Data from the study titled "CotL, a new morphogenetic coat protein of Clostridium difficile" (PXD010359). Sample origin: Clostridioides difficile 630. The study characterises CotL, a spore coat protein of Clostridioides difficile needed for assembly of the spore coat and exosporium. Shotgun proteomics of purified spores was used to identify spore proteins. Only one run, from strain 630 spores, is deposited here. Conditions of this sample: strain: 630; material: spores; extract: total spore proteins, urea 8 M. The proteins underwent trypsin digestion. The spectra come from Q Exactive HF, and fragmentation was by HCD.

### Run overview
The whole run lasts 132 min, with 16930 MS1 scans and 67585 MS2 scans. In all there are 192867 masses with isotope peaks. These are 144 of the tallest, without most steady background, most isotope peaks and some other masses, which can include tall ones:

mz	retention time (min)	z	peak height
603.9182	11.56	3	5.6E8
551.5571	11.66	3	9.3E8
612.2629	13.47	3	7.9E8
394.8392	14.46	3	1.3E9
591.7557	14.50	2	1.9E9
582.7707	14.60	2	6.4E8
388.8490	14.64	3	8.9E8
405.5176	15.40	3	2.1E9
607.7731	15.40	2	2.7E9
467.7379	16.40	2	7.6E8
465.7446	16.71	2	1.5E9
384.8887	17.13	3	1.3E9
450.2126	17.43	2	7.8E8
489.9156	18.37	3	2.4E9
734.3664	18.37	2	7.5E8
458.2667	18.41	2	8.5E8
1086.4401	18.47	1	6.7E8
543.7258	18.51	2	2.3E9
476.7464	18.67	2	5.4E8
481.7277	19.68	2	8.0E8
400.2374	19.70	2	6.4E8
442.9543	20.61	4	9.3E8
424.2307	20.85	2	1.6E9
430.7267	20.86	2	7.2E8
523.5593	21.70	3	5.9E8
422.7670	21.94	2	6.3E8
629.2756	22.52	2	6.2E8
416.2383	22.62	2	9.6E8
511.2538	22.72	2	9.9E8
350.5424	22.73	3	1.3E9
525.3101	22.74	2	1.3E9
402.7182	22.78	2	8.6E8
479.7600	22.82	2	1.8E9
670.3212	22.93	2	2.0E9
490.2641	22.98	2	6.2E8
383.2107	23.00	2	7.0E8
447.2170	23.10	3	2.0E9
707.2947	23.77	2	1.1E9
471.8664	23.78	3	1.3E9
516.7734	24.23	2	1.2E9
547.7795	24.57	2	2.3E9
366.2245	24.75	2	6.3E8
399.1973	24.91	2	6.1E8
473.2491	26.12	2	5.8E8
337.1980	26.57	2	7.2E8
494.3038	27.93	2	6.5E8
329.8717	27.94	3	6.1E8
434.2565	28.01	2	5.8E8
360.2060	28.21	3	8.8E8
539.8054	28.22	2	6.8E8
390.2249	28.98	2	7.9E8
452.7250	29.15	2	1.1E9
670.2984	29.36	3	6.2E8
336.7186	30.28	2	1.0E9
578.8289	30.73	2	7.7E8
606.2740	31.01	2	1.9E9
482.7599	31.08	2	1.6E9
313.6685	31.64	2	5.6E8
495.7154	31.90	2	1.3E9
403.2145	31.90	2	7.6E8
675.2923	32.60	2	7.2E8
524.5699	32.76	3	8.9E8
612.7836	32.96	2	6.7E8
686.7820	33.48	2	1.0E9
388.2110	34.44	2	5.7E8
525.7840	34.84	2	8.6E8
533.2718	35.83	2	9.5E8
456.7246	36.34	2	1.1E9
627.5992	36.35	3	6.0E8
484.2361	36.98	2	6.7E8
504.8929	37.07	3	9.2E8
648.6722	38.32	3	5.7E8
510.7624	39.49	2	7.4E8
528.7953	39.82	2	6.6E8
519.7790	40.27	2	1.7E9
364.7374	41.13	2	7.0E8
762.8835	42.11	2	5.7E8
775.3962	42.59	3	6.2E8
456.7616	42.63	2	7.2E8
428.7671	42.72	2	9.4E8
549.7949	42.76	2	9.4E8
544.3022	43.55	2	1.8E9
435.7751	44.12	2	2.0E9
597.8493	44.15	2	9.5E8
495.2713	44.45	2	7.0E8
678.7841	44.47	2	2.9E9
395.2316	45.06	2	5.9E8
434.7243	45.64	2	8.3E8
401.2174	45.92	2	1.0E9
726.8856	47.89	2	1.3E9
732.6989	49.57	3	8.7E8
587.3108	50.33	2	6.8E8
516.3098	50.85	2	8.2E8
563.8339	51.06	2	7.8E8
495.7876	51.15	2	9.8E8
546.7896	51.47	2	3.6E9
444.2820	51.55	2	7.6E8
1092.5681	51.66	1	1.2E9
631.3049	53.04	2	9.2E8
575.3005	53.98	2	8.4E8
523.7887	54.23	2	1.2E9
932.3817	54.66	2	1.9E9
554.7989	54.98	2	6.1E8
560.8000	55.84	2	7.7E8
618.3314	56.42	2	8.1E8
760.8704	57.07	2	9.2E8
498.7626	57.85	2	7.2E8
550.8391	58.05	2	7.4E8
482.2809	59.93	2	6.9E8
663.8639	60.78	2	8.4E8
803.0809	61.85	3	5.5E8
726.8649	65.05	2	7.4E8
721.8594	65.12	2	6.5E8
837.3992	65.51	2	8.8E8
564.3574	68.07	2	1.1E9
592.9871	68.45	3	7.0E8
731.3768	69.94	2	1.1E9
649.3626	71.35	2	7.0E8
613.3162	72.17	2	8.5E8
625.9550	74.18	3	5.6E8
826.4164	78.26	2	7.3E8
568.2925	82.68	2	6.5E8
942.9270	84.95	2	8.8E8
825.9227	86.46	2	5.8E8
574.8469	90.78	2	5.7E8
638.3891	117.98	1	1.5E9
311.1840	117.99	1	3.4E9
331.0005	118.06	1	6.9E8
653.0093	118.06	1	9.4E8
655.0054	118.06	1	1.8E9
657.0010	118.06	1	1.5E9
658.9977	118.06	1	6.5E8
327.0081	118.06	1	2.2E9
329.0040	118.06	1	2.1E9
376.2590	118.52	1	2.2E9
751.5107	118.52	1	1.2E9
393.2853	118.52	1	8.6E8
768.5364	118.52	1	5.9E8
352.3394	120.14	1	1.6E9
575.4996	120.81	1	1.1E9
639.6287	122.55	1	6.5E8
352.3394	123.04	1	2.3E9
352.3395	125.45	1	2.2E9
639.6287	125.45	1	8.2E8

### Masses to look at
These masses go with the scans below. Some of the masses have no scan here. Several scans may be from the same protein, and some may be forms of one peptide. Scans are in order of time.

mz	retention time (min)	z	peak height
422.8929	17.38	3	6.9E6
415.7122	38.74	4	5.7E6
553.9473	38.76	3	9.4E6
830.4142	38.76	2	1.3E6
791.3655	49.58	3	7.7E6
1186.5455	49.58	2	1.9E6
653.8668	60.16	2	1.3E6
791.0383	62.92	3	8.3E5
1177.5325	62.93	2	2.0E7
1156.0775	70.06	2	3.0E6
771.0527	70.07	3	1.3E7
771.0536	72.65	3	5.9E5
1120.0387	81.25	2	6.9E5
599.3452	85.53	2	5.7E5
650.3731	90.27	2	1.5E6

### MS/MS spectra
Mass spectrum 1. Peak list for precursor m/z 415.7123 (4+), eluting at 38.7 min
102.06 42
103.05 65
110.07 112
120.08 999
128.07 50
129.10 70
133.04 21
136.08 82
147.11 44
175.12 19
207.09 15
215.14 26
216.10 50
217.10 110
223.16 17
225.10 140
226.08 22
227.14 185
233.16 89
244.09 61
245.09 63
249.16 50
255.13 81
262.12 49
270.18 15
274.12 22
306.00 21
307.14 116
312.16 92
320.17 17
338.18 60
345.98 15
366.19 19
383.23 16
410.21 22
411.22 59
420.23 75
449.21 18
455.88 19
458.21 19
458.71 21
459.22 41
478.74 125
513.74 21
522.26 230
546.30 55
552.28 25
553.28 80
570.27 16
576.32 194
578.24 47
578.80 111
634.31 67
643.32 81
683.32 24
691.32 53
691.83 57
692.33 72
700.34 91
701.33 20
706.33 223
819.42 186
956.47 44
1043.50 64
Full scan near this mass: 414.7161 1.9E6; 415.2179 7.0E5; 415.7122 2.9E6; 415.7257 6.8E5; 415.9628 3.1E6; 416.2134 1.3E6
Matched peaks: 102.06 immonium E | 110.07 immonium H | 120.08 immonium F | 129.10 y1-18 | 133.04 immonium C(cam) | 147.11 y1 | 207.09 int(SH-18) | 216.10 int(NE-28) | 225.10 int(SH) | 226.08 int(NE-18) | 233.16 a2 | 244.09 int(NE) | 262.12 int(FN) | 274.12 int(IC(+57.02)) | 338.18 int(ISH) | 410.21 y6^2 | 478.74 y7^2 | 513.74 y8-17^2 | 522.26 y8^2 | 546.30 y4 | 578.80 y9^2 | 634.31 y10-18^2 | 643.32 y10^2 | 691.83 y11-17^2 | 692.33 y11-17^2 13C | 700.34 y11^2 | 706.33 y5 | 819.42 y6 | 956.47 y7 | 1043.50 y8
Sequence: IFNEISHIC(+57.02)ENRK
Certainty: confident, 99%
Other candidates: -
Protein: N-carbamoyl-L-amino acid hydrolase (CD630_20270, Q187Z4)

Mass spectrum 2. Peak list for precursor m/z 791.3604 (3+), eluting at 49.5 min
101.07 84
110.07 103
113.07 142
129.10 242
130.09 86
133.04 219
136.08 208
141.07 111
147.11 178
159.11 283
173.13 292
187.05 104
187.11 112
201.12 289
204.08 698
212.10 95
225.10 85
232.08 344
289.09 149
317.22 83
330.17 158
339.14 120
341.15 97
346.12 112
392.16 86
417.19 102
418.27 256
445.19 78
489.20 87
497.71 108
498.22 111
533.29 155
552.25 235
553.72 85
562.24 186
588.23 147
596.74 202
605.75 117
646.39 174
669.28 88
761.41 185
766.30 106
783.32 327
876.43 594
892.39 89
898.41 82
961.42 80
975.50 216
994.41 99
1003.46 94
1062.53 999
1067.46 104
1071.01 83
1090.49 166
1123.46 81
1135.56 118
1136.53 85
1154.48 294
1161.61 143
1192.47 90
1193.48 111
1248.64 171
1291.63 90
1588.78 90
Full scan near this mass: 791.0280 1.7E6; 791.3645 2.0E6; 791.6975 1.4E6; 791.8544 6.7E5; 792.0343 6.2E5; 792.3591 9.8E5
Matched peaks: 110.07 immonium H | 129.10 y1-18 | 130.09 y1-17 | 133.04 a1 | 147.11 y1 | 159.11 y3^2 | 187.11 int(VS) | 201.12 y4-17^2 | 204.08 a2 | 212.10 int(NP) | 225.10 int(SH) | 232.08 b2 | 289.09 b3 | 317.22 y3 | 330.17 int(LDT) | 339.14 int(SHN) | 341.15 int(PNE) | 346.12 b4 | 392.16 b8^2 | 417.19 a5 | 418.27 y4 | 445.19 b5 | 489.20 b10-17^2 | 497.71 b10^2 | 498.22 b10^2 13C | 533.29 y5 | 553.72 b11-17^2 | 562.24 b11^2 | 596.74 b12-18^2 | 605.75 b12^2 | 646.39 y6 | 669.28 b7 | 761.41 y7 | 766.30 b8-17 | 783.32 b8 | 876.43 y8 | 975.50 y9 | 994.41 b10 | 1062.53 y10 | 1123.46 b11 | 1161.61 y11 | 1192.47 b12-18 | 1193.48 b12-17 | 1248.64 y12 | 1588.78 y15
Sequence: C(+57.02)AGGVSHNPNESVSVDDLDTAVK via the M+1 peak
Certainty: fairly confident, 90%
Other candidates: -
Protein: N-carbamoyl-L-amino acid hydrolase (CD630_20270, Q187Z4)

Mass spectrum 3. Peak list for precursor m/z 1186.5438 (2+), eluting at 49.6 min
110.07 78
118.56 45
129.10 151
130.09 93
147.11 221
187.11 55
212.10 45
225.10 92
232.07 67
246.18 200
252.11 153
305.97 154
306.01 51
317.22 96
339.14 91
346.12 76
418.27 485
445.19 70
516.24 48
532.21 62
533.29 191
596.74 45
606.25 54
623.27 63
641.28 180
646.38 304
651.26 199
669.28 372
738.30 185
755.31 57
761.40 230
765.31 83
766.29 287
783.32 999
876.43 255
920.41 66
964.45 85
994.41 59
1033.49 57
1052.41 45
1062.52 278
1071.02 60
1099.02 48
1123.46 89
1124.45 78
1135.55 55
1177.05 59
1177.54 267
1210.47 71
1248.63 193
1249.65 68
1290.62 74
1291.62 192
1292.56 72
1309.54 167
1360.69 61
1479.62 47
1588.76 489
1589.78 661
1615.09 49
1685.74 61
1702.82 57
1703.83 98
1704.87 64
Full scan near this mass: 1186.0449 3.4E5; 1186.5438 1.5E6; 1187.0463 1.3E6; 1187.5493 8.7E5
Matched peaks: 110.07 immonium H | 129.10 y1-18 | 130.09 y1-17 | 147.11 y1 | 187.11 int(VS) | 212.10 int(NP) | 225.10 int(SH) | 232.07 b2 | 246.18 y2 | 252.11 int(HN) | 317.22 y3 | 339.14 int(SHN) | 346.12 b4 | 418.27 y4 | 445.19 b5 | 532.21 b6 | 533.29 y5 | 596.74 b12-18^2 | 641.28 a7 | 646.38 y6 | 651.26 b7-18 | 669.28 b7 | 761.40 y7 | 765.31 b8-18 | 766.29 b8-17 | 783.32 b8 | 876.43 y8 | 994.41 b10 | 1033.49 y20-17^2 | 1062.52 y10 | 1123.46 b11 | 1177.05 parent-18^2 | 1177.54 parent-17^2 | 1248.63 y12 | 1309.54 b13 | 1588.76 y15 | 1702.82 y16 | 1703.83 y16 13C
Sequence: C(+57.02)AGGVSHNPNESVSVDDLDTAVK via the M+1 peak
Certainty: confident, 99%
Other candidates: -
Protein: N-carbamoyl-L-amino acid hydrolase (CD630_20270, Q187Z4)

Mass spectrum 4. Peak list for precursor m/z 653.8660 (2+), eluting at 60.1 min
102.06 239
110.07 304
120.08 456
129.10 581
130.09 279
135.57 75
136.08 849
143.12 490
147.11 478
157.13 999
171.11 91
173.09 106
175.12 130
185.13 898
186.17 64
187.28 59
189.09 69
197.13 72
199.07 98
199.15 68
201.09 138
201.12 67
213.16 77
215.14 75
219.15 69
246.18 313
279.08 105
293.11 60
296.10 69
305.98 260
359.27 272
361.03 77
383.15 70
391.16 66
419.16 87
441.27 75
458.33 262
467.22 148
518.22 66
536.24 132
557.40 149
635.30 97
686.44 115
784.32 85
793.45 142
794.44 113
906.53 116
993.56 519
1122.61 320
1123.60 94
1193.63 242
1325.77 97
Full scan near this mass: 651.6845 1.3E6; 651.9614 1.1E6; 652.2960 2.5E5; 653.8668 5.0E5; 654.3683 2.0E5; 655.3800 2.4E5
Matched peaks: 102.06 immonium E | 129.10 y1-18 | 130.09 y1-17 | 136.08 immonium Y | 147.11 y1 | 157.13 a2 | 173.09 int(AE-28) | 185.13 b2 | 199.15 int(VV) | 201.09 int(AE) | 213.16 int(VI) | 246.18 y2 | 293.11 int(YE) | 359.27 y3 | 441.27 int(EVVI) | 458.33 y4 | 557.40 y5 | 686.44 y6 | 906.53 y8 | 993.56 y9 | 1122.61 y10 | 1193.63 y11
Sequence: IAESGYEVVIVK
Certainty: confident, 99%
Other candidates: -
Protein: Alpha/beta hydrolase fold-5 domain-containing protein (CD630_22280, Q186B9)

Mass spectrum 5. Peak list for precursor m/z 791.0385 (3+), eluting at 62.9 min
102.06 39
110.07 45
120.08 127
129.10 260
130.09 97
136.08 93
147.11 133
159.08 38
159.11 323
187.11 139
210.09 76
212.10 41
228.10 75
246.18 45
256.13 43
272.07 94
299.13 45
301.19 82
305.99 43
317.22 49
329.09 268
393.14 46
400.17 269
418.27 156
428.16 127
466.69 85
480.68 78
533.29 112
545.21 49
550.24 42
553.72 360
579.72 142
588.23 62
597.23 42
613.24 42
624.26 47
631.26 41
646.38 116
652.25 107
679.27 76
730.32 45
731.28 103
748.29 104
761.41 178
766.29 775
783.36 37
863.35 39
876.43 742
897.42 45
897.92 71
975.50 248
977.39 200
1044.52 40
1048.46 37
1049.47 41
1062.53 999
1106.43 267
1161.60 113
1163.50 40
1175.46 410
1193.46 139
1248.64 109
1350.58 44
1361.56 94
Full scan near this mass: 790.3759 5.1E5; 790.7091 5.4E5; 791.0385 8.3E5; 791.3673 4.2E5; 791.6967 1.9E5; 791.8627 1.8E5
Matched peaks: 102.06 immonium E | 110.07 immonium H | 129.10 y1-18 | 130.09 y1-17 | 147.11 y1 | 159.11 y3^2 | 187.11 int(VS) | 212.10 int(NP) | 246.18 y2 | 317.22 y3 | 418.27 y4 | 533.29 y5 | 553.72 b11-17^2 | 597.23 b12-17^2 | 646.38 y6 | 761.41 y7 | 766.29 b8-17 | 863.35 b17^2 | 876.43 y8 | 975.50 y9 | 977.39 b10-17 | 1044.52 y10-18 | 1062.53 y10 | 1106.43 b11-17 | 1161.60 y11 | 1193.46 b12-17 | 1248.64 y12
Sequence: C(+57.02)AGGVSHNPNESVSVDDLDTAVK
Certainty: fairly confident, 90%
Other candidates: -
Protein: N-carbamoyl-L-amino acid hydrolase (CD630_20270, Q187Z4)

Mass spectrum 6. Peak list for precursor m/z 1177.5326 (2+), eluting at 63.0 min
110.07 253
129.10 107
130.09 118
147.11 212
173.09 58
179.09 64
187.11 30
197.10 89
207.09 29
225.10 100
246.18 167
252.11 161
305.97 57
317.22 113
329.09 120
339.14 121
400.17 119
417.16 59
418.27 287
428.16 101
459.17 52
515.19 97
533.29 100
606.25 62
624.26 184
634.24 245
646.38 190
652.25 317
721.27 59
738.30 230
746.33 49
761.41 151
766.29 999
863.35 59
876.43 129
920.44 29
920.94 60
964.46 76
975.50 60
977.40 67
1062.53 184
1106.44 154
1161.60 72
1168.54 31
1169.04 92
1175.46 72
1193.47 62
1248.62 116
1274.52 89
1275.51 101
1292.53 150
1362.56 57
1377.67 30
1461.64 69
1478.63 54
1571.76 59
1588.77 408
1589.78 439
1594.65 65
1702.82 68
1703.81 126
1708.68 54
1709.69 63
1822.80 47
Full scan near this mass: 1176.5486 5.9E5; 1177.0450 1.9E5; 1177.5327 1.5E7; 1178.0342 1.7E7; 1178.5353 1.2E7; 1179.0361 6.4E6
Compared with scan 5, this peptide measures about 17.04 Da lighter. Recurring here: scan 5's y5, y6, y7, y8, y9, y10, y11 and y12.
Matched peaks: 110.07 immonium H | 129.10 y1-18 | 130.09 y1-17 | 147.11 y1 | 173.09 int(TA) | 187.11 int(VS) | 197.10 int(SH-28) | 207.09 int(SH-18) | 225.10 int(SH) | 246.18 y2 | 252.11 int(HN) | 317.22 y3 | 329.09 b4 | 339.14 int(SHN) | 400.17 a5 | 417.16 int(SVDD) | 418.27 y4 | 428.16 b5 | 459.17 int(DDLD) | 515.19 b6 | 533.29 y5 | 624.26 a7 | 634.24 b7-18 | 646.38 y6 | 652.25 b7 | 738.30 a8 | 761.41 y7 | 766.29 b8 | 863.35 b9 | 876.43 y8 | 920.44 y17^2 | 920.94 y17^2 13C | 975.50 y9 | 977.40 b10 | 1062.53 y10 | 1106.44 b11 | 1161.60 y11 | 1168.54 parent-18^2 | 1175.46 b12-18 | 1193.47 b12 | 1248.62 y12 | 1274.52 b13-18 | 1275.51 b13-17 | 1292.53 b13 | 1362.56 b14-17 | 1377.67 y13 | 1478.63 b15 | 1571.76 y15-17 | 1588.77 y15 | 1589.78 y15 13C | 1702.82 y16 | 1703.81 y16 13C | 1708.68 b17 | 1709.69 b17 13C
Sequence: C(+39.99)AGGVSHNPNESVSVDDLDTAVK
Certainty: leaning, 70%
Other candidates: -
Protein: N-carbamoyl-L-amino acid hydrolase (CD630_20270, Q187Z4), if the peptide is right

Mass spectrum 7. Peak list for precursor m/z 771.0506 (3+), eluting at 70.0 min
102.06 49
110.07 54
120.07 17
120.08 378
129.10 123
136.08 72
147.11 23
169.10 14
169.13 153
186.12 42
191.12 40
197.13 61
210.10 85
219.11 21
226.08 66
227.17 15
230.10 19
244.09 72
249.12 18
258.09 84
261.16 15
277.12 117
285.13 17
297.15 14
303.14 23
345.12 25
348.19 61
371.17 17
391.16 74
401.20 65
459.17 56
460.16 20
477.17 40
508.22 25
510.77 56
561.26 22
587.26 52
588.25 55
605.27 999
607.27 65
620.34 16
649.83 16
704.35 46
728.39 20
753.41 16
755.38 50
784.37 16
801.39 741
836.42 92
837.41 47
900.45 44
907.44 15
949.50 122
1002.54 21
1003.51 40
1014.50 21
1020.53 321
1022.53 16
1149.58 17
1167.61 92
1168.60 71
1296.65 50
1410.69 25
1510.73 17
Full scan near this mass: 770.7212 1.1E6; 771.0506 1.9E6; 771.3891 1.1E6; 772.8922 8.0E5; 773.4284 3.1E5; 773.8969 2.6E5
Matched peaks: 102.06 immonium E | 120.08 immonium F | 129.10 y1-18 | 136.08 immonium Y | 147.11 y1 | 169.13 int(VP-28) | 191.12 int(AF-28) | 197.13 int(VP) | 219.11 int(AF) | 226.08 int(EN-18) | 230.10 int(PC(+57.02)-28) | 244.09 int(EN) | 249.12 int(FE-28) | 258.09 int(PC(+57.02)) | 261.16 y2 | 277.12 int(FE) | 303.14 y5^2 | 345.12 int(PC(+57.02)S) | 348.19 y3 | 391.16 int(FEN) | 401.20 y7^2 | 459.17 int(PC(+57.02)SN) | 508.22 y4 | 510.77 b9^2 | 587.26 y5-18 | 588.25 y5-17 | 605.27 y5 | 620.34 b5 | 704.35 y6 | 755.38 b13^2 | 784.37 y7-17 | 801.39 y7 | 836.42 b7 | 900.45 y8 | 949.50 b8 | 1002.54 b9-18 | 1003.51 b9-17 | 1014.50 y9 | 1020.53 b9 | 1167.61 b10 | 1296.65 b11 | 1410.69 b12
Sequence: KLNYTSELAFENVPVPC(+57.02)SNK via the M+1 peak
Certainty: confident, 99%
Other candidates: -
Protein: N-carbamoyl-L-amino acid hydrolase (CD630_20270, Q187Z4)

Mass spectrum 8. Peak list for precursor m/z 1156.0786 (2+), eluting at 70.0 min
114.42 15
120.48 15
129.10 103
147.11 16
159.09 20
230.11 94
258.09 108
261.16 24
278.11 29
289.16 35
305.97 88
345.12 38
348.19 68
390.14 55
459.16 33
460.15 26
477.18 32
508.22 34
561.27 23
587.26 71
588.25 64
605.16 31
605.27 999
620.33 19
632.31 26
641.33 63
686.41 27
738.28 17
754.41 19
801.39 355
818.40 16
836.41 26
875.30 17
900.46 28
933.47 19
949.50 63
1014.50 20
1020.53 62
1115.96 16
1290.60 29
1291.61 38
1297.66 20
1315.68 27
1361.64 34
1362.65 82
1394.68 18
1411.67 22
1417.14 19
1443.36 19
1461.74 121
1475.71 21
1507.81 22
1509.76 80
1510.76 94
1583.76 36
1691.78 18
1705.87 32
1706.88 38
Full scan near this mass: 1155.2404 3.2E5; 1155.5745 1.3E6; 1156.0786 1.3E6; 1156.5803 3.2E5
Matched peaks: 129.10 y1-18 | 147.11 y1 | 258.09 int(PC(+57.02)) | 261.16 y2 | 278.11 int(NY) | 345.12 int(PC(+57.02)S) | 348.19 y3 | 459.16 int(PC(+57.02)SN) | 508.22 y4 | 587.26 y5-18 | 588.25 y5-17 | 605.27 y5 | 620.33 b5 | 801.39 y7 | 818.40 b7-18 | 836.41 b7 | 900.46 y8 | 949.50 b8 | 1014.50 y9 | 1020.53 b9 | 1290.60 y11 | 1291.61 y11 13C | 1361.64 y12 | 1362.65 y12 13C | 1509.76 b13 | 1510.76 b13 13C | 1705.87 b15 | 1706.88 b15 13C
Sequence: KLNYTSELAFENVPVPC(+57.02)SNK via the M+1 peak
Certainty: fairly confident, 90%
Other candidates: KLNYTSELAFEN(+0.98)VPVPC(+57.02)SNK [doubtful, 10%]
Protein: N-carbamoyl-L-amino acid hydrolase (CD630_20270, Q187Z4)

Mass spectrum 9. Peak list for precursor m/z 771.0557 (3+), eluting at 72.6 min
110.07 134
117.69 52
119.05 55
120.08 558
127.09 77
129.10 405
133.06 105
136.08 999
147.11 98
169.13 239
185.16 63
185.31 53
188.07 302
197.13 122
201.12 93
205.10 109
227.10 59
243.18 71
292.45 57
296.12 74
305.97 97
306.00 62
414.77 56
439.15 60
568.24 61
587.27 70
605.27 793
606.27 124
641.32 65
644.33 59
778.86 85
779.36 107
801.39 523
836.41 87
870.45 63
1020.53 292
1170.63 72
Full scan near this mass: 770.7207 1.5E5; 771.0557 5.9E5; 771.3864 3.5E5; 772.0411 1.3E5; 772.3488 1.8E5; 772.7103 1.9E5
Matched peaks: 120.08 immonium F | 129.10 y1-18 | 136.08 immonium Y | 147.11 y1 | 169.13 int(VP-28) | 197.13 int(VP) | 587.27 y5-18 | 605.27 y5 | 801.39 y7 | 836.41 b7 | 1020.53 b9
Sequence: KLNYTSELAFENVPVPC(+57.02)SNK via the M+1 peak
Certainty: fairly confident, 90%
Other candidates: -
Protein: N-carbamoyl-L-amino acid hydrolase (CD630_20270, Q187Z4)

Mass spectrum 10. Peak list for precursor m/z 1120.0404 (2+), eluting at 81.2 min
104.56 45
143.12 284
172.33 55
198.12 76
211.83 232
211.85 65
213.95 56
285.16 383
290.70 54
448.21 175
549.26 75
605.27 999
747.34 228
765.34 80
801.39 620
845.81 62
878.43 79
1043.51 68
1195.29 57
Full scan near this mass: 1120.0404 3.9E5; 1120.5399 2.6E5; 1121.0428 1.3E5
Matched peaks: 143.12 a1 | 285.16 b2 | 549.26 b4 | 605.27 y5 | 747.34 b6-18 | 765.34 b6 | 801.39 y7 | 878.43 b7
Sequence: (+57.02)-LNYTSELAFENVPVPC(+57.02)SNK
Certainty: tentative, 40%
Other candidates: -
Protein: N-carbamoyl-L-amino acid hydrolase (CD630_20270, Q187Z4), if the peptide is right

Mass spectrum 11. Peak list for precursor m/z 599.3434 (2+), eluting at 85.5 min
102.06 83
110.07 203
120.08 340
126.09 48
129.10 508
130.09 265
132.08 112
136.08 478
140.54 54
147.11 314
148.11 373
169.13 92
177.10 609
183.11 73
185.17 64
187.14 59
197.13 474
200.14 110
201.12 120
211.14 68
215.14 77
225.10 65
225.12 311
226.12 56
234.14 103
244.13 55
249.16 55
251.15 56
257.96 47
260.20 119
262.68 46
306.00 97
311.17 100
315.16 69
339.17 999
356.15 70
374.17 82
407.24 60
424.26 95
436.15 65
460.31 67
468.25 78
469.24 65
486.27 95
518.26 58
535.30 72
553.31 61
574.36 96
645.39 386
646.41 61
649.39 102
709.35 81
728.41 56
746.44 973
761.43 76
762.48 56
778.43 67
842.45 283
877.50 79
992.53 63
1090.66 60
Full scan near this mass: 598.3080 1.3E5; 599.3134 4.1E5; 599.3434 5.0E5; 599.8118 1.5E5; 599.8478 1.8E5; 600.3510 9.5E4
Matched peaks: 129.10 y1-18 | 130.09 y1-17 | 147.11 y1 | 183.11 int(SI-18) | 187.14 int(IT-28) | 197.13 a2 | 201.12 int(SI) | 215.14 int(IT) | 225.12 b2 | 260.20 y2 | 311.17 a3 | 339.17 b3 | 374.17 int(TANS) | 460.31 y4 | 574.36 y5 | 645.39 y6 | 746.44 y7
Sequence: (-17.03)-QLNITANSIIK
Certainty: confident, 99%
Other candidates: -
Protein: Alpha/beta hydrolase fold-5 domain-containing protein (CD630_22280, Q186B9)

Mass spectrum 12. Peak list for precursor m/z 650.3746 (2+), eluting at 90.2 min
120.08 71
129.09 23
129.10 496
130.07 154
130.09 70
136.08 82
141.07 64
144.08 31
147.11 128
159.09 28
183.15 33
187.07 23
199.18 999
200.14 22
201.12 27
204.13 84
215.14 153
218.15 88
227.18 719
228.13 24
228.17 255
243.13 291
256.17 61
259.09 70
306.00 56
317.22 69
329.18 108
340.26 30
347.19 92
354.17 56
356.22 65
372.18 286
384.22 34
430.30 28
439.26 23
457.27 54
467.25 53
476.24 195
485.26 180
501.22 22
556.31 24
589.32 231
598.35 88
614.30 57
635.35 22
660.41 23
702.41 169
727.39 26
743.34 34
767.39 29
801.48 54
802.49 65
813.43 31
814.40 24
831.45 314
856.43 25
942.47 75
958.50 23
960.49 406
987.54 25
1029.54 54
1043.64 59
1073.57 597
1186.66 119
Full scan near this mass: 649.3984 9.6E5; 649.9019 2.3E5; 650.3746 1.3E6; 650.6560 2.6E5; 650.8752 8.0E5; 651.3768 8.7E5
Matched peaks: 129.10 y1-18 | 130.09 y1-17 | 147.11 y1 | 199.18 a2 | 200.14 y2-18 | 201.12 y2-17 | 215.14 int(LE-28) | 218.15 y2 | 227.18 b2 | 243.13 int(LE) | 259.09 int(EE) | 329.18 y3-18 | 340.26 b3 | 347.19 y3 | 354.17 int(LEE-18) | 356.22 int(LLE) | 372.18 int(LEE) | 476.24 y4 | 485.26 int(LLEE) | 589.32 y5 | 598.35 b5 | 702.41 y6 | 813.43 y7-18 | 831.45 y7 | 942.47 y8-18 | 960.49 y8 | 1073.57 y9 | 1186.66 y10
Sequence: ILLEEIIEEAK
Certainty: confident, 99%
Other candidates: -
Protein: Acetyltransferase CD1211 (CD630_12110, Q18B70)

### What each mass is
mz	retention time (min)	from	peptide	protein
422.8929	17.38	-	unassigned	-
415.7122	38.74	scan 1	IFNEISHIC(+57.02)ENRK	N-carbamoyl-L-amino acid hydrolase (Q187Z4)
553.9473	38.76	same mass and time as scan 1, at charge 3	IFNEISHIC(+57.02)ENRK	N-carbamoyl-L-amino acid hydrolase (Q187Z4)
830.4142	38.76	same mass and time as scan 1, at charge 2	IFNEISHIC(+57.02)ENRK	N-carbamoyl-L-amino acid hydrolase (Q187Z4)
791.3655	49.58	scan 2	C(+57.02)AGGVSHNPNESVSVDDLDTAVK via the M+1 peak	N-carbamoyl-L-amino acid hydrolase (Q187Z4)
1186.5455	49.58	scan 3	C(+57.02)AGGVSHNPNESVSVDDLDTAVK via the M+1 peak	N-carbamoyl-L-amino acid hydrolase (Q187Z4)
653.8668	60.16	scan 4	IAESGYEVVIVK	Alpha/beta hydrolase fold-5 domain-containing protein (Q186B9)
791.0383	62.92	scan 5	C(+57.02)AGGVSHNPNESVSVDDLDTAVK	N-carbamoyl-L-amino acid hydrolase (Q187Z4)
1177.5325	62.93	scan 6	C(+39.99)AGGVSHNPNESVSVDDLDTAVK (uncertain)	N-carbamoyl-L-amino acid hydrolase (Q187Z4), if the peptide is right
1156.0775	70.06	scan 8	KLNYTSELAFENVPVPC(+57.02)SNK via the M+1 peak	N-carbamoyl-L-amino acid hydrolase (Q187Z4)
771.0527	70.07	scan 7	KLNYTSELAFENVPVPC(+57.02)SNK via the M+1 peak	N-carbamoyl-L-amino acid hydrolase (Q187Z4)
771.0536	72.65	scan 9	KLNYTSELAFENVPVPC(+57.02)SNK via the M+1 peak	N-carbamoyl-L-amino acid hydrolase (Q187Z4)
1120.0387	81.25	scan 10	(+57.02)-LNYTSELAFENVPVPC(+57.02)SNK (only a guess)	N-carbamoyl-L-amino acid hydrolase (Q187Z4), if the peptide is right
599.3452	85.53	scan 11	(-17.03)-QLNITANSIIK	Alpha/beta hydrolase fold-5 domain-containing protein (Q186B9)
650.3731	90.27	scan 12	ILLEEIIEEAK	CD630_12110

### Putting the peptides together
- Scans 1, 2, 3, 5, 7, 8 and 9: 3 peptides of N-carbamoyl-L-amino acid hydrolase (CD630_20270, Q187Z4). These scans cover residues 297-328 and 371-393 of its 405 residues. Scans 6 and 10 may belong here too.
- Scans 4 and 11: 2 peptides of Alpha/beta hydrolase fold-5 domain-containing protein (CD630_22280, Q186B9). These scans cover residues 110-121 and 250-260 of its 266 residues.